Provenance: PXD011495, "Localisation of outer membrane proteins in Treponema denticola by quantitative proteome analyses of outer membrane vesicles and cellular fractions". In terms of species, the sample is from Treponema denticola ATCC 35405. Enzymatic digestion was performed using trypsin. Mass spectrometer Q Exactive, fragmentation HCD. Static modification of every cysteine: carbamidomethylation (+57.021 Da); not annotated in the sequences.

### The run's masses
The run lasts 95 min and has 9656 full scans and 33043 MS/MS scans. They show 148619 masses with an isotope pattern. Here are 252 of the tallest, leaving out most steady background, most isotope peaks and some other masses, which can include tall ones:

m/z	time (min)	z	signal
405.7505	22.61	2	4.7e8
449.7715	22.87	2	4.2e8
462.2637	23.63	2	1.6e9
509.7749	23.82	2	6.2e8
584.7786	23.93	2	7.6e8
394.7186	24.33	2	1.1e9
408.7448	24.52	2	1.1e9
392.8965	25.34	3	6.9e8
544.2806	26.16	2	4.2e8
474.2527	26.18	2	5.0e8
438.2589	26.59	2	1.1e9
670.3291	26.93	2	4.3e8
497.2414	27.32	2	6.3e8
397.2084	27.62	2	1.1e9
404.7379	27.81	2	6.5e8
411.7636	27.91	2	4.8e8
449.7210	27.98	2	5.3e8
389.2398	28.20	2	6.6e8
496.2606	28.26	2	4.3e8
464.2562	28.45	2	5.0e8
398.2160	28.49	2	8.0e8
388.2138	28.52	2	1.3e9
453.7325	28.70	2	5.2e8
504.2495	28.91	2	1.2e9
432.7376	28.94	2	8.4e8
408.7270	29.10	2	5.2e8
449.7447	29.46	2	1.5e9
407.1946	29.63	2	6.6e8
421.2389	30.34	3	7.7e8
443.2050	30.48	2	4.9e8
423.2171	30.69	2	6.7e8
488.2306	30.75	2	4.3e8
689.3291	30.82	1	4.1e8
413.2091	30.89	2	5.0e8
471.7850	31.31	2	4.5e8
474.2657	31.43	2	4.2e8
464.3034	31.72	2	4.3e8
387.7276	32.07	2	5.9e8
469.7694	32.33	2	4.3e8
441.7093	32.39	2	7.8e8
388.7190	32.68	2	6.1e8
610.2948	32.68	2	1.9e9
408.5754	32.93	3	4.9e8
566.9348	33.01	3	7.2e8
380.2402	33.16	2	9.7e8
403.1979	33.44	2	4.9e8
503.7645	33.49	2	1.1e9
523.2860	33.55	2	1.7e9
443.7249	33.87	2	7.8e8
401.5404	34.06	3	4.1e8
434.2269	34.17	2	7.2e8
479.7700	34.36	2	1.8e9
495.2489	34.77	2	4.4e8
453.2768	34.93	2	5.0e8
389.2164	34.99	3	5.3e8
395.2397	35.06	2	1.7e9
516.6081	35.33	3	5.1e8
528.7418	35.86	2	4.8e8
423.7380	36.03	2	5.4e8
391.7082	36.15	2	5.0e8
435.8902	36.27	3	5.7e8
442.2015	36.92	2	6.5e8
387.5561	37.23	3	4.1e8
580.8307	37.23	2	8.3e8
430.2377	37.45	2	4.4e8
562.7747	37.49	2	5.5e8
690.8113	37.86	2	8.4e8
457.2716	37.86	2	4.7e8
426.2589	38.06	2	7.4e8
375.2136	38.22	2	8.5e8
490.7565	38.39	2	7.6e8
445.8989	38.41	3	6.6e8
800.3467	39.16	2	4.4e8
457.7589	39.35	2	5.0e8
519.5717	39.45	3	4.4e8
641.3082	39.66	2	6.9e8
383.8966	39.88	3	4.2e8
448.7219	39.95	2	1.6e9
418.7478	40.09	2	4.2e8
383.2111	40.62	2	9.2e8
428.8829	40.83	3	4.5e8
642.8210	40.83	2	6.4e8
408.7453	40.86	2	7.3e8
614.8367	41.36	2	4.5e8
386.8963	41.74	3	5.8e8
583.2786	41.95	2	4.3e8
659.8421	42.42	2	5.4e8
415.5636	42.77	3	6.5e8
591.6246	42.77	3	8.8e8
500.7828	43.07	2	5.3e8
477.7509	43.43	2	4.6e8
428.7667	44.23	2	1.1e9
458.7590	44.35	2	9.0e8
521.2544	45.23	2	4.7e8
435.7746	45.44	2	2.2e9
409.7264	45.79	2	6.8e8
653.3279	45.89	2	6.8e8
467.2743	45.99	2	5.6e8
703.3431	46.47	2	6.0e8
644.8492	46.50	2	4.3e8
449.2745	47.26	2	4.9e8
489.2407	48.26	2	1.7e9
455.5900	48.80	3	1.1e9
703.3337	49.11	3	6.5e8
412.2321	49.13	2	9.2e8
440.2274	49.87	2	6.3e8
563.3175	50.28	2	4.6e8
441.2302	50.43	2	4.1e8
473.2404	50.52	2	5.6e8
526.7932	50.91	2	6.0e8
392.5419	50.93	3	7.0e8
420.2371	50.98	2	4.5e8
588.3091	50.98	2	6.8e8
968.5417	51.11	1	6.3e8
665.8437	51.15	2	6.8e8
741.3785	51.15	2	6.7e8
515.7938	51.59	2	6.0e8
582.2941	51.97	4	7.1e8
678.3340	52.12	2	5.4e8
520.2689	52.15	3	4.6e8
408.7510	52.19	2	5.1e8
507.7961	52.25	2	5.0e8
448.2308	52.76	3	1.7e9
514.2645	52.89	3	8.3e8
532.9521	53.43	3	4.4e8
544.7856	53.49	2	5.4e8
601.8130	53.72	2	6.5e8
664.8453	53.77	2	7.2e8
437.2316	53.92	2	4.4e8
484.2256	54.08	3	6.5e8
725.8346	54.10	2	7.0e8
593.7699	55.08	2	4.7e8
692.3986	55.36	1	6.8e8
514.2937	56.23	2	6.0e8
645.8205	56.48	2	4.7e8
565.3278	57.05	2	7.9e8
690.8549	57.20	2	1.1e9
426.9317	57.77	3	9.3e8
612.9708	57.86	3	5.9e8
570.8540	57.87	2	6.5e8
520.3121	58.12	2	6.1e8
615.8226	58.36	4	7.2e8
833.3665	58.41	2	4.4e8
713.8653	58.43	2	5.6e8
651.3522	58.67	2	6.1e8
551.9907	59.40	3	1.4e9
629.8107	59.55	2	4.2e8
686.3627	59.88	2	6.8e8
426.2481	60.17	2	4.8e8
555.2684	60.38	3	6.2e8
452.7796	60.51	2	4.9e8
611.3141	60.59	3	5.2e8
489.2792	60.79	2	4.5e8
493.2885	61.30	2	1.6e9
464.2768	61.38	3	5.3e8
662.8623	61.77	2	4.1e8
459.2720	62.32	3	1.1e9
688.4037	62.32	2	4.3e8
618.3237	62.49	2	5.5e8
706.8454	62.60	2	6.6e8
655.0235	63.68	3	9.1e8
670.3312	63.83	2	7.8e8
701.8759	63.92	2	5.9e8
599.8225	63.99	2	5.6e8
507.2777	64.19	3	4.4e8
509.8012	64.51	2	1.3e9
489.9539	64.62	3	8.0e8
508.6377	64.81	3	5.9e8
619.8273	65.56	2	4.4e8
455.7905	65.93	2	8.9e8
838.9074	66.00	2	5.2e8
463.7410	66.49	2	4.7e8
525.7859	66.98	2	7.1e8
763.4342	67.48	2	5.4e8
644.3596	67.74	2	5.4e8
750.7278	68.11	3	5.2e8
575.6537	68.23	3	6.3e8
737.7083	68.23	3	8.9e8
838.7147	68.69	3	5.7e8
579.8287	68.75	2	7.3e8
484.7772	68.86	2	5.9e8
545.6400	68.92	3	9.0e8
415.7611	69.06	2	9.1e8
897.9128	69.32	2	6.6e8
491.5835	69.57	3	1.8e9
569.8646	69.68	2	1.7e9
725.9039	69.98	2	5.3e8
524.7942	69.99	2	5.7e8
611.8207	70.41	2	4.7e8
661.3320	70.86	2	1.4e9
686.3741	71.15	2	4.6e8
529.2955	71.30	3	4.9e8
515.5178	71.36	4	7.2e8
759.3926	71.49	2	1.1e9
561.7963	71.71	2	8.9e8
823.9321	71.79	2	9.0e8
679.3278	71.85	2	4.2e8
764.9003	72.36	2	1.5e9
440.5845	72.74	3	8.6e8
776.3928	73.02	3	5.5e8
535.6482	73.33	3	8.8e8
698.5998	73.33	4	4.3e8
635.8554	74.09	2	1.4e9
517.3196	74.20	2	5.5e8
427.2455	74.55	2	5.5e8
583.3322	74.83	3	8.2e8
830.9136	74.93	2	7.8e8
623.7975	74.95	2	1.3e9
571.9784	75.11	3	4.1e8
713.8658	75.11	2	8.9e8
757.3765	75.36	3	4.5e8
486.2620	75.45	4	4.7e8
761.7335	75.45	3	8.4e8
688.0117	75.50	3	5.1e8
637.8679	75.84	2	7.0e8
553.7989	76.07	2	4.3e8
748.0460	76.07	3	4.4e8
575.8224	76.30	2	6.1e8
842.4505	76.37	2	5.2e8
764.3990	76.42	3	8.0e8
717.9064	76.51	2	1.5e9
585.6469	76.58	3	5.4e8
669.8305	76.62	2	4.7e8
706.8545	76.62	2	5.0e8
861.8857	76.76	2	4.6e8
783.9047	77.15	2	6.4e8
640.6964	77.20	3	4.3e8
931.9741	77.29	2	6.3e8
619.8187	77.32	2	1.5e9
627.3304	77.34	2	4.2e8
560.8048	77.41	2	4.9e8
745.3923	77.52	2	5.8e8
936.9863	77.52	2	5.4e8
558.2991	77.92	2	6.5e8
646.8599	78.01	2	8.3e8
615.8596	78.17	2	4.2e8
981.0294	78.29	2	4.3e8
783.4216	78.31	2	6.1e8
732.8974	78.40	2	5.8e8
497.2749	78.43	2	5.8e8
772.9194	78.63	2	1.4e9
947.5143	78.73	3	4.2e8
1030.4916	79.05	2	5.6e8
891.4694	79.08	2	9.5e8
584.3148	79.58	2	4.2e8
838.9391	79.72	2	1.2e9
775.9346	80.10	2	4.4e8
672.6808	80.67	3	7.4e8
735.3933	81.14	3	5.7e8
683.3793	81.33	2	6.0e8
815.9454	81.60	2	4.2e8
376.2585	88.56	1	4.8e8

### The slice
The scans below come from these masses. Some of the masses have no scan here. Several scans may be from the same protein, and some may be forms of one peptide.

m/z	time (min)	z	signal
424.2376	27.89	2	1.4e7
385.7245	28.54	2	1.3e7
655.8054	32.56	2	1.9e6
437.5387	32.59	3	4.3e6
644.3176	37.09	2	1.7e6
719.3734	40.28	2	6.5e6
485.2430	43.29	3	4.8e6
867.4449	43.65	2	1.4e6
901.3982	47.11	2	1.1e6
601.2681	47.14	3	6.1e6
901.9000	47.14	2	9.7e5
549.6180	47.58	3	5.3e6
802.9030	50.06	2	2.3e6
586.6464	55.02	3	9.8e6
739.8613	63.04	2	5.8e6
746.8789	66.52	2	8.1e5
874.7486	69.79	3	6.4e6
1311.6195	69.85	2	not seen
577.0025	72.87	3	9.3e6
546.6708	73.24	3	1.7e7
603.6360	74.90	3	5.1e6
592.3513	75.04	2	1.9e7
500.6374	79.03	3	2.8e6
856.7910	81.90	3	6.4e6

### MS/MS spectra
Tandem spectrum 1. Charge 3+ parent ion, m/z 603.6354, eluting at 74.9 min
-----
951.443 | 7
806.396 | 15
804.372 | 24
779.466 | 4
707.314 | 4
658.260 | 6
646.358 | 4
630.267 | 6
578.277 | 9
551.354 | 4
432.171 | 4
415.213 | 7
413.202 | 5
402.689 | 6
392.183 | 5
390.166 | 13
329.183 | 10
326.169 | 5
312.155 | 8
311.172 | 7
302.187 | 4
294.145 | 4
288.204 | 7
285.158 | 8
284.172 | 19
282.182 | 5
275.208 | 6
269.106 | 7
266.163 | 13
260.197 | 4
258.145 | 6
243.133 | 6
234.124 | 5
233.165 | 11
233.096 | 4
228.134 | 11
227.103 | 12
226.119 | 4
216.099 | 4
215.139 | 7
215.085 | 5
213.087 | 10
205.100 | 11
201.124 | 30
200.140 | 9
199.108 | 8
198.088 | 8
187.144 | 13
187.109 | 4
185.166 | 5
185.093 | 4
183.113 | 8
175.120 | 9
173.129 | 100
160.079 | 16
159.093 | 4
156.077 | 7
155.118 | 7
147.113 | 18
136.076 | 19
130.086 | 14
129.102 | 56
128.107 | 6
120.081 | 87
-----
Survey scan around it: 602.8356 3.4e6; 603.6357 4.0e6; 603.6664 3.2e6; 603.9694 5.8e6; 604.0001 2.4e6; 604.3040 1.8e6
Proposed peptides:
1. SLQSLETVFPEYMHK (0.99)
Protein: Glycosyl transferase, group 1 family protein (TDE_1427, Q73MT0)
Peak assignments: 173.129 -> a2, 120.081 -> immonium F, 129.102 -> y1-H2O, 201.124 -> b2, 804.372 -> y6, 136.076 -> immonium Y, 284.172 -> y2, 147.113 -> y1, 130.086 -> y1-NH3, 266.163 -> y2-H2O, 390.166 -> int PEY, 227.103 -> int PE, 329.183 -> b3, 578.277 -> y4, 312.155 -> b3-NH3, 199.108 -> int PE-CO, 198.088 -> int QS-H2O, 183.113 -> b2-H2O, 951.443 -> y7, 415.213 -> y3, 269.106 -> int MH, 215.139 -> int LE-CO, 311.172 -> b3-H2O, 243.133 -> int LE, 402.689 -> y6(2+), 216.099 -> int QS, 707.314 -> y5, 432.171 -> int YMH

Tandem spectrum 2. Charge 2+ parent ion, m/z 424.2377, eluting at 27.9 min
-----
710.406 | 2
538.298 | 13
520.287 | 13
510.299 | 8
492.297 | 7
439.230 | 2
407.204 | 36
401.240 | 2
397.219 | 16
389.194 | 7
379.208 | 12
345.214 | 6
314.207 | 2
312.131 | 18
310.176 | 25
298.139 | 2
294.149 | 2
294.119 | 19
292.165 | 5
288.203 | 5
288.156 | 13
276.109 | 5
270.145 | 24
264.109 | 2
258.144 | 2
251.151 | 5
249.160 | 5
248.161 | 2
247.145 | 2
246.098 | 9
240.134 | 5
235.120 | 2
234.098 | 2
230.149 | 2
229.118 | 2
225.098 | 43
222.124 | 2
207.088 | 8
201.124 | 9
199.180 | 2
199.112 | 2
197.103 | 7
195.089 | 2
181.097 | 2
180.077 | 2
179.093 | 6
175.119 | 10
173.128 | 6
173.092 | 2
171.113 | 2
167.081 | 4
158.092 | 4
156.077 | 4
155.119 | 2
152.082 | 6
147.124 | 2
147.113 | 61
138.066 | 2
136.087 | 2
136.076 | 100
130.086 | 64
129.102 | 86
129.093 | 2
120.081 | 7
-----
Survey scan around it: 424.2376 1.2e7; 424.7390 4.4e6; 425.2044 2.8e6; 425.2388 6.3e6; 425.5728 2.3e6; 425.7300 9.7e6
Proposed peptides:
1. HSSILYK (0.95)
Protein: Lipoprotein (TDE_2104, Q73KW3)
Peak assignments: 136.076 -> immonium Y, 129.102 -> y1-H2O, 130.086 -> y1-NH3, 147.113 -> y1, 225.098 -> b2, 407.204 -> b4-H2O, 310.176 -> y2, 270.145 -> int SSI-H2O, 294.119 -> b3-H2O, 312.131 -> b3, 288.156 -> int SSI, 538.298 -> b5, 520.287 -> b5-H2O, 201.124 -> int SI, 207.088 -> b2-H2O, 197.103 -> a2, 173.128 -> int SI-CO, 292.165 -> y2-H2O, 710.406 -> y6, 314.207 -> int SIL, 401.240 -> int SSIL

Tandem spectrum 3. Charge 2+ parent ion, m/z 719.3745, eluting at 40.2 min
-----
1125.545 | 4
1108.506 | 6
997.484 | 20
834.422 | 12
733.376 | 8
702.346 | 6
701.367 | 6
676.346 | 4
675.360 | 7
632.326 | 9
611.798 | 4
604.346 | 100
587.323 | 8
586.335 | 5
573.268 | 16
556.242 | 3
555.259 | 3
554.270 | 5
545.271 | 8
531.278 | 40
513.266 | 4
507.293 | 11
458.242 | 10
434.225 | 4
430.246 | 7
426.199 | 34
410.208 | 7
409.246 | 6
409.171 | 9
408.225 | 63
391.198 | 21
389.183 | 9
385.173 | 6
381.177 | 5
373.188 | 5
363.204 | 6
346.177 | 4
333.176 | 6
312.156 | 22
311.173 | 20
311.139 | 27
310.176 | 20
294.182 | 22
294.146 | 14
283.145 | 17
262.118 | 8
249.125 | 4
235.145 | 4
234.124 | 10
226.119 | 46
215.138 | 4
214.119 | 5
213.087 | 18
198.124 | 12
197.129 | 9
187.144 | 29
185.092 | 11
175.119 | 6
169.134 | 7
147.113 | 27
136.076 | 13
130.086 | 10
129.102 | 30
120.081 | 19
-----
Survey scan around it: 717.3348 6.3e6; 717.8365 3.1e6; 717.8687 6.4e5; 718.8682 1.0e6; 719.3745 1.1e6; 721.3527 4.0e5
Proposed peptides:
1. TLPQYTTTPTGEK picked at isotope +1 (0.90)
Protein: Phosphohexose mutase family protein (TDE_0864, Q73PD5)
Peak assignments: 531.278 -> y5, 129.102 -> y1-H2O, 187.144 -> a2, 147.113 -> y1, 294.182 -> b3-H2O, 997.484 -> y9, 136.076 -> immonium Y, 834.422 -> y8, 130.086 -> y1-NH3, 632.326 -> y6, 197.129 -> b2-H2O, 389.183 -> int PQY, 733.376 -> y7, 333.176 -> y3, 385.173 -> int PTGE, 554.270 -> y10-H2O(2+), 513.266 -> y5-H2O, 215.138 -> b2, 1125.545 -> y10, 434.225 -> y4, 611.798 -> y11(2+)

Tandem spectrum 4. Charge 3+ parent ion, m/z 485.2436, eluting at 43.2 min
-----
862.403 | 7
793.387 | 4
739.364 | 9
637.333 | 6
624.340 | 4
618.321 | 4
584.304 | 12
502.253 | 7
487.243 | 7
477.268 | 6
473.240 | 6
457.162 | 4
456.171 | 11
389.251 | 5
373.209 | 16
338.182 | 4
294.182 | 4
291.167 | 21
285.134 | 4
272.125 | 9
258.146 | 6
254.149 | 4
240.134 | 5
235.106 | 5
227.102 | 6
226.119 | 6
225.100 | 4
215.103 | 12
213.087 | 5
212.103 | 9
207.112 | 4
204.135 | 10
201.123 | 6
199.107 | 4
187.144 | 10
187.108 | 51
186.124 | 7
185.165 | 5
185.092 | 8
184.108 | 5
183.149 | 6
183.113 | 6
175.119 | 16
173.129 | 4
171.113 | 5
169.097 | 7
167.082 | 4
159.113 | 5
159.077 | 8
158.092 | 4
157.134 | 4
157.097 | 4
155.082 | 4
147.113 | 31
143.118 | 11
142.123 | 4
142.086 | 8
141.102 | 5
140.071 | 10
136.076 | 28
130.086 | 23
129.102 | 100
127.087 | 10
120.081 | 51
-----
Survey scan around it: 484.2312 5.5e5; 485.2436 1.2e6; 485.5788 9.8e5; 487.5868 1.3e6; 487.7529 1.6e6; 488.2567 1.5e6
Proposed peptides:
1. QTEDLKDFSVSGK (0.95)
Protein: Phosphohexose mutase family protein (TDE_0864, Q73PD5)
Peak assignments: 129.102 -> y1-H2O, 187.108 -> y2-NH3, 120.081 -> immonium F, 147.113 -> y1, 130.086 -> y1-NH3, 291.167 -> y3, 373.209 -> y4-NH3, 456.171 -> b4-H2O, 204.135 -> y2, 212.103 -> b2-H2O, 739.364 -> y7, 186.124 -> y2-H2O, 477.268 -> y5, 213.087 -> b2-NH3, 457.162 -> b4-NH3, 624.340 -> y6

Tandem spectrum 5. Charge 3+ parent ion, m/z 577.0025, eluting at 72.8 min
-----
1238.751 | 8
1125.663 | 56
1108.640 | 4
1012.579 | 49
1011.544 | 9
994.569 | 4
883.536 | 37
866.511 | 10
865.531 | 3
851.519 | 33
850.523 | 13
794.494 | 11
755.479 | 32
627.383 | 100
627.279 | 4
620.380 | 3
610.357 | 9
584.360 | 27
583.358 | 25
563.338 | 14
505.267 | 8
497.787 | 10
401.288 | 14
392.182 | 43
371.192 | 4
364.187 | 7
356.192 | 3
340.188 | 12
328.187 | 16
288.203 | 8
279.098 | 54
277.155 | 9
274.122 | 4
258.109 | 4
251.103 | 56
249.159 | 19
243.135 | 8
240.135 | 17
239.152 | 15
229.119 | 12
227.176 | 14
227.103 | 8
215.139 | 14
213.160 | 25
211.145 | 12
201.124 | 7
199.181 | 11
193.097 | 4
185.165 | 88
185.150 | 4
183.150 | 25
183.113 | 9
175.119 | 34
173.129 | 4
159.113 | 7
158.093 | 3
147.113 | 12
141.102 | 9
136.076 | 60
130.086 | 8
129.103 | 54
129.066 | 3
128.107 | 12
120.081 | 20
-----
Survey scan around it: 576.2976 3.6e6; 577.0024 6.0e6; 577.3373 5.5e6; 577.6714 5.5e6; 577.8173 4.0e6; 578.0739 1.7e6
Proposed peptides:
1. VLDYILEQKPEIIR (0.99)
Protein: Glycosyl transferase, group 1 family protein (TDE_1427, Q73MT0)
Peak assignments: 627.383 -> y5, 185.165 -> a2, 136.076 -> immonium Y, 1125.663 -> y9, 251.103 -> int DY-CO, 279.098 -> int DY, 1012.579 -> y8, 392.182 -> int LDY, 883.536 -> y7, 175.119 -> y1, 755.479 -> y6, 213.160 -> b2, 249.159 -> int YI-CO, 328.187 -> b3, 227.176 -> int IL, 215.139 -> int LE-CO, 563.338 -> y9(2+), 401.288 -> y3, 229.119 -> int LD, 340.188 -> int PEI, 199.181 -> int IL-CO, 497.787 -> y8-H2O(2+), 866.511 -> y7-NH3, 277.155 -> int YI, 610.357 -> y5-NH3, 243.135 -> int LE, 227.103 -> int PE, 1238.751 -> y10, 288.203 -> y2, 505.267 -> int LDYI, 201.124 -> int LD-CO, 258.109 -> int EQ, 371.192 -> int LEQ, 1108.640 -> y9-NH3, 994.569 -> y8-H2O, 865.531 -> y7-H2O, 158.093 -> y1-NH3

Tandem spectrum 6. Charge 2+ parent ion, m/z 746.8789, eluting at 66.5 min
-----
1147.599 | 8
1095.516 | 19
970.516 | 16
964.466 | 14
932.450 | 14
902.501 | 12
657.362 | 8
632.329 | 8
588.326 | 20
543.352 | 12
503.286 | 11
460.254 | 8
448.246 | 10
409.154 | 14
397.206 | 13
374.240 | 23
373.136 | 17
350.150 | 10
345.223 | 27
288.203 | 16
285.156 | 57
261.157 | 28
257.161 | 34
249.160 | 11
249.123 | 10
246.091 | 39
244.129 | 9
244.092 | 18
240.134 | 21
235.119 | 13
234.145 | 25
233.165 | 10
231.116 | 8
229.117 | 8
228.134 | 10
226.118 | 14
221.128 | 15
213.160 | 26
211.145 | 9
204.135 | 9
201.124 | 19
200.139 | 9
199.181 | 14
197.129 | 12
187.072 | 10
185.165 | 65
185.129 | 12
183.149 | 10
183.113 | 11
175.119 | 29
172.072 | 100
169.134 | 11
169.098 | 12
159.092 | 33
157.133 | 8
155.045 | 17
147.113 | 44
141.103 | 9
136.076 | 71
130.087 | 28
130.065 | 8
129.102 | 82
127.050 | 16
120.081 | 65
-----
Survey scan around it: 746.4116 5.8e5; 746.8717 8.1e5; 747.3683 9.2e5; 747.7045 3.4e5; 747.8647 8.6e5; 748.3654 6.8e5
Proposed peptides:
1. GNIIYWNEELNK (0.99)
Protein: Phosphohexose mutase family protein (TDE_0864, Q73PD5)
Peak assignments: 172.072 -> b2, 129.102 -> y1-H2O, 136.076 -> immonium Y, 285.156 -> b3, 147.113 -> y1, 257.161 -> a3, 159.092 -> immonium W, 130.087 -> y1-NH3, 261.157 -> y2, 374.240 -> y3, 1095.516 -> y8, 373.136 -> int NEE, 155.045 -> b2-NH3, 932.450 -> y7, 503.286 -> y4, 244.129 -> y2-NH3, 632.329 -> y5

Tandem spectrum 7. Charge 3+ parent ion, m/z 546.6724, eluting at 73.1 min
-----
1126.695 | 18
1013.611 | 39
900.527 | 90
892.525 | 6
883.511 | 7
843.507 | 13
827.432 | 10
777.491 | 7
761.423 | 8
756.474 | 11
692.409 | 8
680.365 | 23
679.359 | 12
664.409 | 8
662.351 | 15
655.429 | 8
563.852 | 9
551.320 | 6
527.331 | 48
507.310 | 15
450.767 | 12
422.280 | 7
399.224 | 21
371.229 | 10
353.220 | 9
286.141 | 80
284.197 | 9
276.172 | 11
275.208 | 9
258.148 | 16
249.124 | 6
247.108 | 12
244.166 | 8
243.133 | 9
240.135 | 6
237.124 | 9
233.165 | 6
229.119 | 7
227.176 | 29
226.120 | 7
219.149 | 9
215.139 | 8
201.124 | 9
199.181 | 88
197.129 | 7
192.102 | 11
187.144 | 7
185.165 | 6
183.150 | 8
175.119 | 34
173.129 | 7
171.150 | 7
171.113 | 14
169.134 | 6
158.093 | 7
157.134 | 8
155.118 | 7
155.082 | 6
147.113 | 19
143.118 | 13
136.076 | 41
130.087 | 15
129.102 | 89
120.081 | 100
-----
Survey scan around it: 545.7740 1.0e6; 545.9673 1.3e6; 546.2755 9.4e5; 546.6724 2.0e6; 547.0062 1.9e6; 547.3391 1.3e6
Proposed peptides:
1. LLDGILIGSTKPIAAR (0.99)
Protein: Lipoprotein (TDE_2104, Q73KW3)
Peak assignments: 900.527 -> y9, 199.181 -> a2, 286.141 -> int LDG, 527.331 -> y5, 1013.611 -> y10, 175.119 -> y1, 227.176 -> b2, 399.224 -> b4, 1126.695 -> y11, 507.310 -> y10(2+), 843.507 -> y8, 450.767 -> y9(2+), 756.474 -> y7, 371.229 -> a4, 353.220 -> int PIAA, 563.852 -> y11(2+), 284.197 -> int GIL, 655.429 -> y6, 158.093 -> y1-NH3, 777.491 -> b8-H2O

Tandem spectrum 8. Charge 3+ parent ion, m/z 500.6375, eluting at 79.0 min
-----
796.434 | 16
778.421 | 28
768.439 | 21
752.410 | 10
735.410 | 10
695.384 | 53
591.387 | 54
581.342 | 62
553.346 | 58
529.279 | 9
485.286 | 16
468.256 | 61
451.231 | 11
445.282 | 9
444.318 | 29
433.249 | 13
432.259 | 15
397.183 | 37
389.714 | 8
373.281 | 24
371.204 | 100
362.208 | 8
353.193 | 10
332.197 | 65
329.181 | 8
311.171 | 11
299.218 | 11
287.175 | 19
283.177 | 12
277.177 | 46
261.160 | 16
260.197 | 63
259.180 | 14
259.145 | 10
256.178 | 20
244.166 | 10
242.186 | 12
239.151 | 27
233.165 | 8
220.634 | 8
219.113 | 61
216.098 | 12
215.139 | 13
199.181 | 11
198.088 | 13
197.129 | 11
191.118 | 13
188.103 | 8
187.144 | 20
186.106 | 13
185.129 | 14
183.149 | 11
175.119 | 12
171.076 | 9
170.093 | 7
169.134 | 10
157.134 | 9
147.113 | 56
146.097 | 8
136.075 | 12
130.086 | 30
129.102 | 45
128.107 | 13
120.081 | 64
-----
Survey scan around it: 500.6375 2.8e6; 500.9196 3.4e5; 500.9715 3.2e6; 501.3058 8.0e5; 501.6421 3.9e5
Proposed peptides:
1. VRDPINTIFAILK (0.99)
Protein: Phosphohexose mutase family protein (TDE_0864, Q73PD5)
Peak assignments: 371.204 -> b3, 332.197 -> int IFA, 120.081 -> b2-NH3(2+), 260.197 -> y2, 581.342 -> b5, 468.256 -> b4, 219.113 -> int FA, 553.346 -> a5, 147.113 -> y1, 591.387 -> y5, 695.384 -> b6, 129.102 -> y1-H2O, 130.086 -> y1-NH3, 444.318 -> y4, 778.421 -> b7-H2O, 239.151 -> b2-NH3, 373.281 -> y3, 768.439 -> a7, 187.144 -> y3(2+), 256.178 -> b2, 261.160 -> int IF, 796.434 -> b7, 185.129 -> int AI, 191.118 -> int FA-CO, 198.088 -> int NT-H2O, 215.139 -> int TI, 186.106 -> b3(2+), 216.098 -> int NT, 242.186 -> y2-H2O, 311.171 -> int INT-H2O, 451.231 -> b4-NH3, 197.129 -> int TI-H2O, 353.193 -> b3-H2O, 157.134 -> int AI-CO, 445.282 -> int IFAI, 362.208 -> int TIF, 233.165 -> int IF-CO, 389.714 -> b7-H2O(2+), 188.103 -> int NT-CO, 329.181 -> int INT

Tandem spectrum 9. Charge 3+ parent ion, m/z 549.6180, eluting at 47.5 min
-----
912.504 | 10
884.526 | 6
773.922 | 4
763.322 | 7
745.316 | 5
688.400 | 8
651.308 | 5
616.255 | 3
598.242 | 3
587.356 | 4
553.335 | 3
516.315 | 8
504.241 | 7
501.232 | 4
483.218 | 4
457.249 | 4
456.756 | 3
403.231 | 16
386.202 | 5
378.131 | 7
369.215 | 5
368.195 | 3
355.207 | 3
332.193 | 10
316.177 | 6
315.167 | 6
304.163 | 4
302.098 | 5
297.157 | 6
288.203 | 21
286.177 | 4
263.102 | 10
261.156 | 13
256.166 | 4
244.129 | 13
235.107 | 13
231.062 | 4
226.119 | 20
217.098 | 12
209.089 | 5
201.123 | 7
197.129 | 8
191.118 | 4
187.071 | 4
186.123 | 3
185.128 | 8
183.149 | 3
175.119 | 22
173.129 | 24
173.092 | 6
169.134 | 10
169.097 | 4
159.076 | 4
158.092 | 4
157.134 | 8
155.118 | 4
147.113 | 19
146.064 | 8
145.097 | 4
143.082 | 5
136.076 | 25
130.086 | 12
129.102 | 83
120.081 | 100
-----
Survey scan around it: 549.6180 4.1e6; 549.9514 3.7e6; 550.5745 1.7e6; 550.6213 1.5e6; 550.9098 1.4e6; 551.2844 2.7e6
Proposed peptides:
1. FDDADKAPVTALAANK (0.99)
Protein: Lipoprotein (TDE_2104, Q73KW3)
Peak assignments: 120.081 -> immonium F, 129.102 -> y1-H2O, 147.113 -> y1, 403.231 -> y4, 244.129 -> y2-NH3, 261.156 -> y2, 235.107 -> a2, 130.086 -> y1-NH3, 332.193 -> y3, 263.102 -> b2, 688.400 -> y7, 516.315 -> y5, 763.322 -> b7, 378.131 -> b3, 315.167 -> y3-NH3, 884.526 -> y9, 369.215 -> int APVT, 302.098 -> int DDA, 386.202 -> y4-NH3, 745.316 -> b7-H2O, 587.356 -> y6, 256.166 -> int ALA, 286.177 -> int TAL, 553.335 -> int PVTALA

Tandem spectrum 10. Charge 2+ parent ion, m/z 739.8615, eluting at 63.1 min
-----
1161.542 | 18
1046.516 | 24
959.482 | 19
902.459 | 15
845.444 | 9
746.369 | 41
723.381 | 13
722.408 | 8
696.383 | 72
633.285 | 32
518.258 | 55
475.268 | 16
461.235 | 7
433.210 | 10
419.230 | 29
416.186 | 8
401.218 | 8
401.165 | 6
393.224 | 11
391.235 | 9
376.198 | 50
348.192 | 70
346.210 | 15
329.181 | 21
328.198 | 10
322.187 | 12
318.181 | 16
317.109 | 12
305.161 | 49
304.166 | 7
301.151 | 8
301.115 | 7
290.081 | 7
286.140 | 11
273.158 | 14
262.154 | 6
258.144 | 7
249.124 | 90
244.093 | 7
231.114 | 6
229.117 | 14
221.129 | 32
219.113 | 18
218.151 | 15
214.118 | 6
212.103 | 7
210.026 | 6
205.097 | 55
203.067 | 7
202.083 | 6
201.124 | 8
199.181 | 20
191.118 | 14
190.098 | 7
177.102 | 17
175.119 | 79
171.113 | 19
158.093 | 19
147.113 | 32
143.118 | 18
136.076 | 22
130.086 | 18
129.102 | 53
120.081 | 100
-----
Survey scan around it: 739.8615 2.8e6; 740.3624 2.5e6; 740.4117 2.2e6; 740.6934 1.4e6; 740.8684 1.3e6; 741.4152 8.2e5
Proposed peptides:
1. FGLDSGGVLDGDQAK (0.99)
Protein: Phosphohexose mutase family protein (TDE_0864, Q73PD5)
Peak assignments: 120.081 -> immonium F, 205.097 -> b2, 518.258 -> y5, 129.102 -> y1-H2O, 746.369 -> y7, 633.285 -> y6, 147.113 -> y1, 1046.516 -> y11, 329.181 -> y3-NH3, 959.482 -> y10, 1161.542 -> y12, 130.086 -> y1-NH3, 177.102 -> a2, 318.181 -> b3, 902.459 -> y9, 218.151 -> y2, 346.210 -> y3, 317.109 -> int DSGG, 286.140 -> int GLD, 328.198 -> y3-H2O, 433.210 -> b4, 845.444 -> y8, 201.124 -> y2-NH3, 301.151 -> int SGGV, 461.235 -> y4, 301.115 -> int GDQ, 202.083 -> int SGG, 401.165 -> int LDGD, 214.118 -> int GGV

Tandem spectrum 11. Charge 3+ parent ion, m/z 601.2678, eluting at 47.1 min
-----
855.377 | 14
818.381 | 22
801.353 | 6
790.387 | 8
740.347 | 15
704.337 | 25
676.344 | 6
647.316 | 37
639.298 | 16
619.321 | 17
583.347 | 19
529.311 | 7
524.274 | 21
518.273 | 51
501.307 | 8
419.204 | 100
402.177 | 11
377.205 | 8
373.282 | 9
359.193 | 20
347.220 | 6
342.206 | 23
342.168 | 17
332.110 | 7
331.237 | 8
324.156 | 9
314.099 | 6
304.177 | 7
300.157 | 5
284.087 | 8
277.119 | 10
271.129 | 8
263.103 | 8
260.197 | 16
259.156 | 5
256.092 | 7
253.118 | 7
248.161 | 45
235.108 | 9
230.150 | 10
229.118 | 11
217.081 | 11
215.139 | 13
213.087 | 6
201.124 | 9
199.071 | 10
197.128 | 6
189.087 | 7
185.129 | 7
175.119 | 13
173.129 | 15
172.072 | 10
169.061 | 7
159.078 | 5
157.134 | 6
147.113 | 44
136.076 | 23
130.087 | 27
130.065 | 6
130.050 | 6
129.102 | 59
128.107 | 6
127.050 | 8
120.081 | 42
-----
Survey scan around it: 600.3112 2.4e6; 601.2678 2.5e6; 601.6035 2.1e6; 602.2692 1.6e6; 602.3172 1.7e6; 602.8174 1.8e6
Proposed peptides:
1. RFDVEGNEDTDFETK (0.99)
Protein: Lipoprotein (TDE_2104, Q73KW3)
Peak assignments: 419.204 -> b3, 129.102 -> y1-H2O, 518.273 -> b4, 248.161 -> y2, 147.113 -> y1, 120.081 -> immonium F, 647.316 -> b5, 130.087 -> y1-NH3, 704.337 -> b6, 818.381 -> b7, 524.274 -> y4, 359.193 -> y3-H2O, 619.321 -> a5, 639.298 -> y5, 740.347 -> y6, 855.377 -> y7, 229.118 -> int VE, 217.081 -> int DT, 402.177 -> b3-NH3, 172.072 -> int GN, 230.150 -> y2-H2O, 277.119 -> int FE, 199.071 -> int DT-H2O, 201.124 -> int VE-CO, 235.108 -> int FD-CO, 790.387 -> a7, 377.205 -> y3, 263.103 -> int FD, 332.110 -> int DTD, 304.177 -> b2, 189.087 -> int DT-CO, 801.353 -> b7-NH3, 676.344 -> a6, 314.099 -> int DTD-H2O

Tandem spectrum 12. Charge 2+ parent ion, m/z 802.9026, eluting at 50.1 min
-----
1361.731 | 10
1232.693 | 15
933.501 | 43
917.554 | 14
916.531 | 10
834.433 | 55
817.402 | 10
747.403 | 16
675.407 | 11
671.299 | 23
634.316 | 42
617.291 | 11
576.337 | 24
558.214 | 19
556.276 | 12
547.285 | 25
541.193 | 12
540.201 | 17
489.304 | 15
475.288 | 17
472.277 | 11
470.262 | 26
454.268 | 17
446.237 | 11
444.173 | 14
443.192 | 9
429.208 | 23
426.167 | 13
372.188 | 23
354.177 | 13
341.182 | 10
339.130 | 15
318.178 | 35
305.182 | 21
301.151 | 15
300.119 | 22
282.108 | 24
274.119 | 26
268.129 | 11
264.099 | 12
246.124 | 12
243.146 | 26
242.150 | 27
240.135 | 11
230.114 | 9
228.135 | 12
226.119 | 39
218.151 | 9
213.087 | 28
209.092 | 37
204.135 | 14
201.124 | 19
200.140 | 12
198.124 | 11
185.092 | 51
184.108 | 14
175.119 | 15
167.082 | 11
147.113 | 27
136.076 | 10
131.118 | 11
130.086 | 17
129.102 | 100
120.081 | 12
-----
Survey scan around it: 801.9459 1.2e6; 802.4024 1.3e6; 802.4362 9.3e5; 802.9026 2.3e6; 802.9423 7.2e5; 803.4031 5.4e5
Proposed peptides:
1. DPSGSNIVSLSTQNGK picked at isotope +1 (0.99)
Protein: Lipoprotein (TDE_2104, Q73KW3)
Peak assignments: 129.102 -> y1-H2O, 834.433 -> y8, 185.092 -> a2, 933.501 -> y9, 634.316 -> y6, 318.178 -> y3, 213.087 -> b2, 147.113 -> y1, 547.285 -> y5, 282.108 -> b3-H2O, 429.208 -> y4-NH3, 372.188 -> int GSNI, 671.299 -> b7, 300.119 -> b3, 558.214 -> b6, 201.124 -> int SL, 130.086 -> y1-NH3, 540.201 -> b6-H2O, 747.403 -> y7, 301.151 -> y3-NH3, 339.130 -> b4-H2O, 204.135 -> y2, 444.173 -> b5, 426.167 -> b5-H2O, 200.140 -> int NI-CO, 556.276 -> int PSGSNI, 228.135 -> int NI, 541.193 -> b6-NH3, 446.237 -> y4, 617.291 -> y6-NH3, 817.402 -> y8-NH3, 443.192 -> int PSGSN, 230.114 -> int TQ

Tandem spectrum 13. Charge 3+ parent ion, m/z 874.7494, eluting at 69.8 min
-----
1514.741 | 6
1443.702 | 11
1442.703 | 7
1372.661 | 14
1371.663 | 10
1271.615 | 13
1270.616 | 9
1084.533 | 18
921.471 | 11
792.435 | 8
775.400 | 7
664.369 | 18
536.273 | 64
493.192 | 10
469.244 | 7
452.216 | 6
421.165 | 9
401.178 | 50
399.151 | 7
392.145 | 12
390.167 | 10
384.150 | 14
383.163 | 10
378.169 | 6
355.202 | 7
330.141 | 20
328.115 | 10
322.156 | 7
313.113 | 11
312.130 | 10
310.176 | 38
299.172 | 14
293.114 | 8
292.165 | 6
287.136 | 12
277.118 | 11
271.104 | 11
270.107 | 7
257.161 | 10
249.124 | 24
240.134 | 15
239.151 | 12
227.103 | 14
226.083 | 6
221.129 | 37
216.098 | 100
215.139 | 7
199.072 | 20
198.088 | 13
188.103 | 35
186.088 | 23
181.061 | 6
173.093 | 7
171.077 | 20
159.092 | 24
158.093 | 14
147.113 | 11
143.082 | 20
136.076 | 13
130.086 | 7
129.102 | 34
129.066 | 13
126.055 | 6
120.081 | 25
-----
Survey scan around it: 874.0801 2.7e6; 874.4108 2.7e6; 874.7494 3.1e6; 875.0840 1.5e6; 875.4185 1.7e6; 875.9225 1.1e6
Proposed peptides:
1. NTNAITFEDTAATWYEQKPEYK picked at isotope +2 (0.99)
Protein: Lipoprotein (TDE_2104, Q73KW3)
Peak assignments: 216.098 -> b2, 536.273 -> y4, 401.178 -> b4, 310.176 -> y2, 221.129 -> int TF-CO, 188.103 -> a2, 129.102 -> y1-H2O, 120.081 -> immonium F, 159.092 -> immonium W, 249.124 -> int TF, 186.088 -> int NA, 199.072 -> b2-NH3, 330.141 -> b3, 143.082 -> int AA, 664.369 -> y5, 1084.533 -> y8, 384.150 -> b4-NH3, 1372.661 -> y10 M+1, 299.172 -> int NAI, 227.103 -> int PE, 158.093 -> int NA-CO, 198.088 -> b2-H2O, 1271.615 -> y9 M+1, 136.076 -> immonium Y, 287.136 -> int TNA, 392.145 -> int FED, 313.113 -> b3-NH3, 1443.702 -> y11 M+1, 147.113 -> y1, 921.471 -> y7, 277.118 -> int FE, 312.130 -> b3-H2O, 390.167 -> int PEY, 1371.663 -> y10, 257.161 -> int QK, 493.192 -> int TFED, 383.163 -> b4-H2O, 1270.616 -> y9, 293.114 -> int YE, 792.435 -> y6, 775.400 -> y6-NH3, 355.202 -> int KPE, 215.139 -> int IT, 130.086 -> y1-NH3, 1442.703 -> y11, 173.093 -> int TA, 292.165 -> y2-H2O, 378.169 -> int TFE

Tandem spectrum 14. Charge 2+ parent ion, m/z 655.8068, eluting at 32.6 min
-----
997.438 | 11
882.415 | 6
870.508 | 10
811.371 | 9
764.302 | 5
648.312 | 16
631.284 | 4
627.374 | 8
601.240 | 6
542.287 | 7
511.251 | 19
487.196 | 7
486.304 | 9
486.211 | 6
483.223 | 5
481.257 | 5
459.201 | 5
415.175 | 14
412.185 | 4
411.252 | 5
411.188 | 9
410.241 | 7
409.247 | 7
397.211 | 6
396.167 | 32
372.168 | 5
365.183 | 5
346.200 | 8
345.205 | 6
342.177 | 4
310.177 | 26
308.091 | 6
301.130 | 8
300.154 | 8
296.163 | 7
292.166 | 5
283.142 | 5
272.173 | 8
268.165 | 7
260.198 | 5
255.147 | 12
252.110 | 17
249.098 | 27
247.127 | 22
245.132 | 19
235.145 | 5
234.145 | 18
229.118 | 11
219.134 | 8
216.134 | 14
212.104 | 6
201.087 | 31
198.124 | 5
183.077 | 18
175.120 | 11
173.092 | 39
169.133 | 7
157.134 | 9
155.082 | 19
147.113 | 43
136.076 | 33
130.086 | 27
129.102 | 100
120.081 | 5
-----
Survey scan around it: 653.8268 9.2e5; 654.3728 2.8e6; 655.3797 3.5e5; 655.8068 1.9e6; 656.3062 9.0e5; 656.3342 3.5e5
Proposed peptides:
1. EALDAYHNYSK (0.99)
Protein: Phosphohexose mutase family protein (TDE_0864, Q73PD5)
Peak assignments: 129.102 -> y1-H2O, 147.113 -> y1, 173.092 -> a2, 136.076 -> immonium Y, 201.087 -> b2, 130.086 -> y1-NH3, 511.251 -> y4, 183.077 -> b2-H2O, 234.145 -> y2, 648.312 -> y5, 216.134 -> y2-H2O, 415.175 -> int YHN, 997.438 -> y8, 411.188 -> b4-H2O, 811.371 -> y6, 300.154 -> int ALD, 296.163 -> b3-H2O, 487.196 -> int DAYH, 397.211 -> y3, 486.211 -> int AYHN, 882.415 -> y7, 372.168 -> int AYH, 631.284 -> y5-NH3

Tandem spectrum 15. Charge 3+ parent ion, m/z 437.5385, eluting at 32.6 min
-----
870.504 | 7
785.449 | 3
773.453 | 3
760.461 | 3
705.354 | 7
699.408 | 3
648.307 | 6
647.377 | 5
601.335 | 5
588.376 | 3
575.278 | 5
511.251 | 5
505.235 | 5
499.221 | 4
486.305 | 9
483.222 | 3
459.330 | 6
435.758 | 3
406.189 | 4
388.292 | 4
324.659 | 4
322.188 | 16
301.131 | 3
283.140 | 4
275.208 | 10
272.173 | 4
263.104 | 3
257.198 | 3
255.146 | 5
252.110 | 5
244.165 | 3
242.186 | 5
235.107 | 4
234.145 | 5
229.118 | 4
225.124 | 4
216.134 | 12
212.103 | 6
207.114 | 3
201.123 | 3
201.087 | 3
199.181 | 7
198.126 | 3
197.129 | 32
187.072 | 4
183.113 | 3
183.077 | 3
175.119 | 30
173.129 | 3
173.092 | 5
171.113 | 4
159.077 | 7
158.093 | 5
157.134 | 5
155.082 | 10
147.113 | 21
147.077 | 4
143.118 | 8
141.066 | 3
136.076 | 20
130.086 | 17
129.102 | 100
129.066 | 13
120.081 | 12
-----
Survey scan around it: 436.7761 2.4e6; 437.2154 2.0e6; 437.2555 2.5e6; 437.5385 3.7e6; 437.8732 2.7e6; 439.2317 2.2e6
The same neutral mass as scan 14, at another charge and at about the same time. Shared peaks include scan 14's b2, y1, y2, y4 and y5.
Proposed peptides:
1. EALDAYHNYSK (0.99)
Protein: Phosphohexose mutase family protein (TDE_0864, Q73PD5)
Peak assignments: 129.102 -> y1-H2O, 147.113 -> y1, 136.076 -> immonium Y, 130.086 -> y1-NH3, 216.134 -> y2-H2O, 648.307 -> y5, 511.251 -> y4, 173.092 -> a2, 234.145 -> y2, 324.659 -> y5(2+), 406.189 -> y6(2+), 499.221 -> y8(2+), 183.077 -> b2-H2O, 201.087 -> b2

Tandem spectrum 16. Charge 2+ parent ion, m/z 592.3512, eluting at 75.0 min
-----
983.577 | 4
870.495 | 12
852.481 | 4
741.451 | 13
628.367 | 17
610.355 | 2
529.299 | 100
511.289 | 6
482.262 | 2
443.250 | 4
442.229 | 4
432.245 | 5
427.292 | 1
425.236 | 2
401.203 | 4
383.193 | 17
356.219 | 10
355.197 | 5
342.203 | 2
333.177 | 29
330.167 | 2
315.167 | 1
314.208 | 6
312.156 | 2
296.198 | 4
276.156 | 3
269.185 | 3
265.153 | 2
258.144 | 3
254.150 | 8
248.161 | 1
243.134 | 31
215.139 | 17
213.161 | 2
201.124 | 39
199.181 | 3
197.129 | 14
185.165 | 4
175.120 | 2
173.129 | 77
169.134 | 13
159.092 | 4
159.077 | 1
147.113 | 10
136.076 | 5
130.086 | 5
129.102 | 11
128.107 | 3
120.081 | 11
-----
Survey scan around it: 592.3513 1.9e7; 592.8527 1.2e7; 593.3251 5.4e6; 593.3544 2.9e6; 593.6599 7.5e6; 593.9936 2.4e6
Proposed peptides:
1. SLIELVPVGEK (0.99)
Protein: Lipoprotein (TDE_2104, Q73KW3)
Peak assignments: 529.299 -> y5, 173.129 -> a2, 201.124 -> b2, 243.134 -> int IE, 333.177 -> y3, 383.193 -> int PVGE, 628.367 -> y6, 215.139 -> int IE-CO, 197.129 -> int VP, 169.134 -> int VP-CO, 741.451 -> y7, 870.495 -> y8, 129.102 -> y1-H2O, 147.113 -> y1, 356.219 -> int LIE, 254.150 -> int PVG, 314.208 -> b3, 511.289 -> y5-H2O, 432.245 -> y4, 130.086 -> y1-NH3, 983.577 -> y9, 852.481 -> y8-H2O, 185.165 -> int LV-CO, 443.250 -> b4, 296.198 -> b3-H2O, 276.156 -> y2, 258.144 -> y2-H2O, 425.236 -> b4-H2O, 213.161 -> int LV, 342.203 -> int ELV, 610.355 -> y6-H2O, 265.153 -> y5(2+), 315.167 -> y3-H2O

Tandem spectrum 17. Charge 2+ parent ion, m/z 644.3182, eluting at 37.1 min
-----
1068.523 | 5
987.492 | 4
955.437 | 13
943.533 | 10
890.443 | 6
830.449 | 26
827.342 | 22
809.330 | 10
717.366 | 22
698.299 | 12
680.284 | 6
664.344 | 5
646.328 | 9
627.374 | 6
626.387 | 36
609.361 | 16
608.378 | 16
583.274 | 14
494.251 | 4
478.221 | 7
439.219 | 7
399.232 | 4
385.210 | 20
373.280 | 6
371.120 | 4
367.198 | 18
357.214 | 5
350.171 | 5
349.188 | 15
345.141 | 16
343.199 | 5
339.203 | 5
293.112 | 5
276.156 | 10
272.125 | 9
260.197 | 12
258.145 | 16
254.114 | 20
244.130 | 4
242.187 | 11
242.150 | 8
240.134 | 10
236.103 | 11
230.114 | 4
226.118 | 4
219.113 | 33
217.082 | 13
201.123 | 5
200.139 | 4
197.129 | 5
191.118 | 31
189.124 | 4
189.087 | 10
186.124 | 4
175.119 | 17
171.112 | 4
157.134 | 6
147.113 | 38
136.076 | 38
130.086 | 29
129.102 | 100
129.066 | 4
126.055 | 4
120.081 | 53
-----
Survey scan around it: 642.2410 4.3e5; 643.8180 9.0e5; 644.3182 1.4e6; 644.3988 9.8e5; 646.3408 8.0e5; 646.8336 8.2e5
Proposed peptides:
1. FALKEDGSYEK picked at isotope +1 (0.99)
Protein: Lipoprotein (TDE_2104, Q73KW3)
Peak assignments: 129.102 -> y1-H2O, 120.081 -> immonium F, 147.113 -> y1, 136.076 -> immonium Y, 219.113 -> b2, 191.118 -> a2, 130.086 -> y1-NH3, 827.342 -> y7, 258.145 -> y2-H2O, 583.274 -> y5, 955.437 -> y8, 698.299 -> y6, 809.330 -> y7-H2O, 276.156 -> y2, 439.219 -> y3, 478.221 -> y8(2+), 680.284 -> y6-H2O, 1068.523 -> y9

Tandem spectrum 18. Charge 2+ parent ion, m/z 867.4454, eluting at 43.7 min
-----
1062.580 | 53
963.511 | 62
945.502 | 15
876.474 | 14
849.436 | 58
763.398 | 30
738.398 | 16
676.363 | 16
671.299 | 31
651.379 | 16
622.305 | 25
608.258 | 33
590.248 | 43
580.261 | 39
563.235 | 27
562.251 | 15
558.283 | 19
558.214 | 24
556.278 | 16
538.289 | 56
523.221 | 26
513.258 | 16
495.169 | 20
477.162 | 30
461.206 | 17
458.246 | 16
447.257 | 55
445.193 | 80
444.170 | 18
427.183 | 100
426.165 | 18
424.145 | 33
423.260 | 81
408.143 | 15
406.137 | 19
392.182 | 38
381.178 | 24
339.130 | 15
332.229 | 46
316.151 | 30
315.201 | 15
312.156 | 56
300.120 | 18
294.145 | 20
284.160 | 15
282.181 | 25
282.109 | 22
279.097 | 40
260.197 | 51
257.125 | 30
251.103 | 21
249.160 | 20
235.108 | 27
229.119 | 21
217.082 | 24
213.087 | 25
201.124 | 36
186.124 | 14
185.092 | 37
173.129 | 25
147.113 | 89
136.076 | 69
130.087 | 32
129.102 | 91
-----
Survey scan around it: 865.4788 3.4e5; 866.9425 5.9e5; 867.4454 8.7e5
Proposed peptides:
1. DPSGSNIVSLSTQN[Deamidated]GKK picked at isotope +1 (0.75)
2. none of these (0.25)
Protein: Lipoprotein (TDE_2104, Q73KW3), if the peptide is right
Peak assignments: 129.102 -> y1-H2O, 147.113 -> y1, 963.511 -> y9, 447.257 -> y4, 1062.580 -> y10, 332.229 -> y3, 185.092 -> a2, 130.087 -> y1-NH3, 671.299 -> b7, 763.398 -> y7, 213.087 -> b2, 558.214 -> b6, 282.109 -> b3-H2O, 558.283 -> y5-NH3, 300.120 -> b3, 444.170 -> b5, 426.165 -> b5-H2O, 676.363 -> y6, 945.502 -> y9-H2O, 315.201 -> y3-NH3, 339.130 -> b4-H2O, 876.474 -> y8

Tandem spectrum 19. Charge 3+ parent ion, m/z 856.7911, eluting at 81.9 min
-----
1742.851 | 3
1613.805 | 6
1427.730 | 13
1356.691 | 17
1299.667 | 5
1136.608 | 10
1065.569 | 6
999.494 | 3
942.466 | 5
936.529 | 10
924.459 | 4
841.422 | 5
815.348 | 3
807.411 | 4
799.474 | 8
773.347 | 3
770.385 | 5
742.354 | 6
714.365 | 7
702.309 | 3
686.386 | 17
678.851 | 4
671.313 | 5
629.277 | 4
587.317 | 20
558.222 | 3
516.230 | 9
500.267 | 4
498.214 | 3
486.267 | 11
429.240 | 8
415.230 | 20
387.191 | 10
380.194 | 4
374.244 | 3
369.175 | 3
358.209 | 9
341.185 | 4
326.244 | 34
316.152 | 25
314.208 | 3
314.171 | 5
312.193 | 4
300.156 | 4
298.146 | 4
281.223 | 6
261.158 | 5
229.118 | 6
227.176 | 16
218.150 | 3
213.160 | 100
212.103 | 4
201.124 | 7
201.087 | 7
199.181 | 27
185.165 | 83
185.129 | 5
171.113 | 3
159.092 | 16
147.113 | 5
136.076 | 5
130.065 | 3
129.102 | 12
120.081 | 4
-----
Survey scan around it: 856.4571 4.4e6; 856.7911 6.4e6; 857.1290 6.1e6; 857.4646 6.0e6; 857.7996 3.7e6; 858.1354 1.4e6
Proposed peptides:
1. VILISDLAEWAGYAEHIVTAGPNK picked at isotope +1 (0.99)
Protein: Lipoprotein (TDE_2104, Q73KW3)
Peak assignments: 213.160 -> b2, 185.165 -> a2, 326.244 -> b3, 199.181 -> int IL-CO, 316.152 -> int ISD, 415.230 -> y4, 587.317 -> y6, 686.386 -> y7, 1356.691 -> y13, 159.092 -> immonium W, 227.176 -> int IL, 1427.730 -> y14, 129.102 -> y1-H2O, 486.267 -> y5, 387.191 -> int SDLA, 936.529 -> y9, 1136.608 -> y11, 358.209 -> y3, 799.474 -> y8, 201.124 -> int IS, 201.087 -> int AE, 714.365 -> y14(2+), 1065.569 -> y10, 1613.805 -> y15, 229.118 -> int DL, 185.129 -> int LA, 314.171 -> int LAE, 261.158 -> y2, 1299.667 -> y12, 147.113 -> y1, 136.076 -> immonium Y, 678.851 -> y13(2+), 341.185 -> y3-NH3, 807.411 -> y15(2+), 300.156 -> int DLA, 380.194 -> int EHI, 212.103 -> int PN, 1742.851 -> y16, 314.208 -> int LIS

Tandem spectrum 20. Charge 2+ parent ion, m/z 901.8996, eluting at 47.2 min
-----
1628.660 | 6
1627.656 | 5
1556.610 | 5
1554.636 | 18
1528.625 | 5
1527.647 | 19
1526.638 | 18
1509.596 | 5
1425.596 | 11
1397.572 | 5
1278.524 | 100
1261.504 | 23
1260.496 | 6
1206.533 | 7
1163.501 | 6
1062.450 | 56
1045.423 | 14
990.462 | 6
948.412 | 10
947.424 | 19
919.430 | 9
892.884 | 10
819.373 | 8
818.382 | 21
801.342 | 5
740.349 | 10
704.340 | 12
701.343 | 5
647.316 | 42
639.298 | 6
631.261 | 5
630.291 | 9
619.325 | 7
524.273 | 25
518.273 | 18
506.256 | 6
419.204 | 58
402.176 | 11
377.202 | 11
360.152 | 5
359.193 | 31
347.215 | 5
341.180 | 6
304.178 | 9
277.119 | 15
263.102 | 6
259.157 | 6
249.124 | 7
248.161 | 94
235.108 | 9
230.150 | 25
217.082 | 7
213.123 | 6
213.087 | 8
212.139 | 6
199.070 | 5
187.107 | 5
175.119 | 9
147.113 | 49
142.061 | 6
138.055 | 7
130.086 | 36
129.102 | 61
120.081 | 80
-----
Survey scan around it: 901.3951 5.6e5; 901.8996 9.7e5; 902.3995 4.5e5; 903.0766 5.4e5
Proposed peptides:
1. RFDVEGNEDTDFETK picked at isotope +1 (0.99)
Protein: Lipoprotein (TDE_2104, Q73KW3)
Peak assignments: 1278.524 -> b11, 248.161 -> y2, 120.081 -> immonium F, 129.102 -> y1-H2O, 419.204 -> b3, 1062.450 -> b9, 147.113 -> y1, 647.316 -> b5, 130.086 -> y1-NH3, 359.193 -> y3-H2O, 230.150 -> y2-H2O, 524.273 -> y4, 1261.504 -> b11-NH3, 818.382 -> b7, 1527.647 -> a13 M+1, 947.424 -> b8, 1526.638 -> a13, 1554.636 -> b13, 518.273 -> b4, 277.119 -> int FE, 1045.423 -> b9-NH3, 704.340 -> b6, 1425.596 -> b12, 377.202 -> y3, 402.176 -> b3-NH3, 892.884 -> parent-NH3(2+), 740.349 -> y6, 235.108 -> int FD-CO, 304.178 -> b2, 919.430 -> a8, 630.291 -> b5-NH3, 217.082 -> int DT, 619.325 -> a5, 249.124 -> int FE-CO, 639.298 -> y5, 1163.501 -> b10, 263.102 -> int FD, 1628.660 -> y14-NH3, 199.070 -> int DT-H2O

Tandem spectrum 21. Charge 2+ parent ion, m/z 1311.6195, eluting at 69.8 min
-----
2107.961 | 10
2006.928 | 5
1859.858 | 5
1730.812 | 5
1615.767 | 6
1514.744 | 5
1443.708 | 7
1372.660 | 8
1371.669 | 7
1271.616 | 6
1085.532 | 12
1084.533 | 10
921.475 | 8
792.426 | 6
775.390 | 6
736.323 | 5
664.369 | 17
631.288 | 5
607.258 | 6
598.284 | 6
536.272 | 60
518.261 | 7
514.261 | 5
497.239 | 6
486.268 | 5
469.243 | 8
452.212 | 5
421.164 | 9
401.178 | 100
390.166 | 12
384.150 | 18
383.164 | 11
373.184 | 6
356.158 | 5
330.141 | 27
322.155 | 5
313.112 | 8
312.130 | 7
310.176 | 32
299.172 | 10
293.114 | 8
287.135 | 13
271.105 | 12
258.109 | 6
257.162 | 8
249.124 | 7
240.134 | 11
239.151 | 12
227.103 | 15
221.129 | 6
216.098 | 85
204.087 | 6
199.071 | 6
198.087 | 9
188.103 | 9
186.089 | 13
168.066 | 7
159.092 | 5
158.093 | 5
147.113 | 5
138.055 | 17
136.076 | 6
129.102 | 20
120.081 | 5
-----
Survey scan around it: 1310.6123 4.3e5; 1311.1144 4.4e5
Proposed peptides:
1. NTNAITFEDTAATWYEQKPEYK picked at isotope +2 (0.99)
Protein: Lipoprotein (TDE_2104, Q73KW3)
Peak assignments: 401.178 -> b4, 216.098 -> b2, 536.272 -> y4, 310.176 -> y2, 330.141 -> b3, 129.102 -> y1-H2O, 384.150 -> b4-NH3, 664.369 -> y5, 227.103 -> int PE, 287.135 -> int TNA, 186.089 -> int NA, 1085.532 -> y8 M+1, 390.166 -> int PEY, 383.164 -> b4-H2O, 1084.533 -> y8, 299.172 -> int NAI, 198.087 -> b2-H2O, 188.103 -> a2, 257.162 -> int QK, 921.475 -> y7, 313.112 -> b3-NH3, 293.114 -> int YE, 312.130 -> b3-H2O, 518.261 -> y4-H2O, 249.124 -> int TF, 1371.669 -> y10, 136.076 -> immonium Y, 497.239 -> b5-NH3, 373.184 -> a4, 792.426 -> y6, 199.071 -> b2-NH3, 221.129 -> int TF-CO, 598.284 -> b6-NH3, 258.109 -> int EQ, 514.261 -> b5, 120.081 -> immonium F, 147.113 -> y1, 158.093 -> int NA-CO, 486.268 -> a5, 159.092 -> immonium W

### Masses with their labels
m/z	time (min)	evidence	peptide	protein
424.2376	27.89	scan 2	HSSILYK	Lipoprotein (Q73KW3)
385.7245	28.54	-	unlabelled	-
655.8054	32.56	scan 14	EALDAYHNYSK	Phosphohexose mutase family protein (Q73PD5)
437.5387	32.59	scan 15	EALDAYHNYSK	Phosphohexose mutase family protein (Q73PD5)
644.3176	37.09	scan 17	FALKEDGSYEK picked at isotope +1	Lipoprotein (Q73KW3)
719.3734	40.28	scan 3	TLPQYTTTPTGEK picked at isotope +1	Phosphohexose mutase family protein (Q73PD5)
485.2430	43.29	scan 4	QTEDLKDFSVSGK	Phosphohexose mutase family protein (Q73PD5)
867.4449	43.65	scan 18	DPSGSNIVSLSTQN[Deamidated]GKK picked at isotope +1 (uncertain)	Lipoprotein (Q73KW3), if the peptide is right
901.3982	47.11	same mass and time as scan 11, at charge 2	RFDVEGNEDTDFETK	Lipoprotein (Q73KW3)
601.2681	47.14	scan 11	RFDVEGNEDTDFETK	Lipoprotein (Q73KW3)
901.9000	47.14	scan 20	RFDVEGNEDTDFETK picked at isotope +1	Lipoprotein (Q73KW3)
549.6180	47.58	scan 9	FDDADKAPVTALAANK	Lipoprotein (Q73KW3)
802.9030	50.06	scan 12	DPSGSNIVSLSTQNGK picked at isotope +1	Lipoprotein (Q73KW3)
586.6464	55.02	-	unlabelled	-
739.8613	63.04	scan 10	FGLDSGGVLDGDQAK	Phosphohexose mutase family protein (Q73PD5)
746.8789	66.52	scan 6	GNIIYWNEELNK	Phosphohexose mutase family protein (Q73PD5)
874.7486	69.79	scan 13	NTNAITFEDTAATWYEQKPEYK picked at isotope +2	Lipoprotein (Q73KW3)
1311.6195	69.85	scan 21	NTNAITFEDTAATWYEQKPEYK picked at isotope +2	Lipoprotein (Q73KW3)
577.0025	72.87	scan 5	VLDYILEQKPEIIR	Glycosyl transferase, group 1 family protein (Q73MT0)
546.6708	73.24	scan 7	LLDGILIGSTKPIAAR	Lipoprotein (Q73KW3)
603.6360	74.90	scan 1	SLQSLETVFPEYMHK	Glycosyl transferase, group 1 family protein (Q73MT0)
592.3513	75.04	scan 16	SLIELVPVGEK	Lipoprotein (Q73KW3)
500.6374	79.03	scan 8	VRDPINTIFAILK	Phosphohexose mutase family protein (Q73PD5)
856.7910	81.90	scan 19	VILISDLAEWAGYAEHIVTAGPNK picked at isotope +1	Lipoprotein (Q73KW3)

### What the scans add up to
- Scans 1 and 5: 2 peptides of Glycosyl transferase, group 1 family protein (TDE_1427, Q73MT0). These scans cover residues 74-87 and 162-176 of its 465 residues.
- Scans 2, 7, 9, 11, 12, 13, 16, 17, 19, 20 and 21: 9 peptides of Lipoprotein (TDE_2104, Q73KW3). These scans cover residues 81-91, 96-119, 142-157, 159-174, 194-208, 444-465, 536-546, 609-624 and 741-747 of its 852 residues. Scan 18 may belong here too.
- Scans 3, 4, 6, 8, 10, 14 and 15: 6 peptides of Phosphohexose mutase family protein (TDE_0864, Q73PD5). These scans cover residues 137-151, 195-205, 322-333, 429-441, 480-492 and 544-556 of its 617 residues.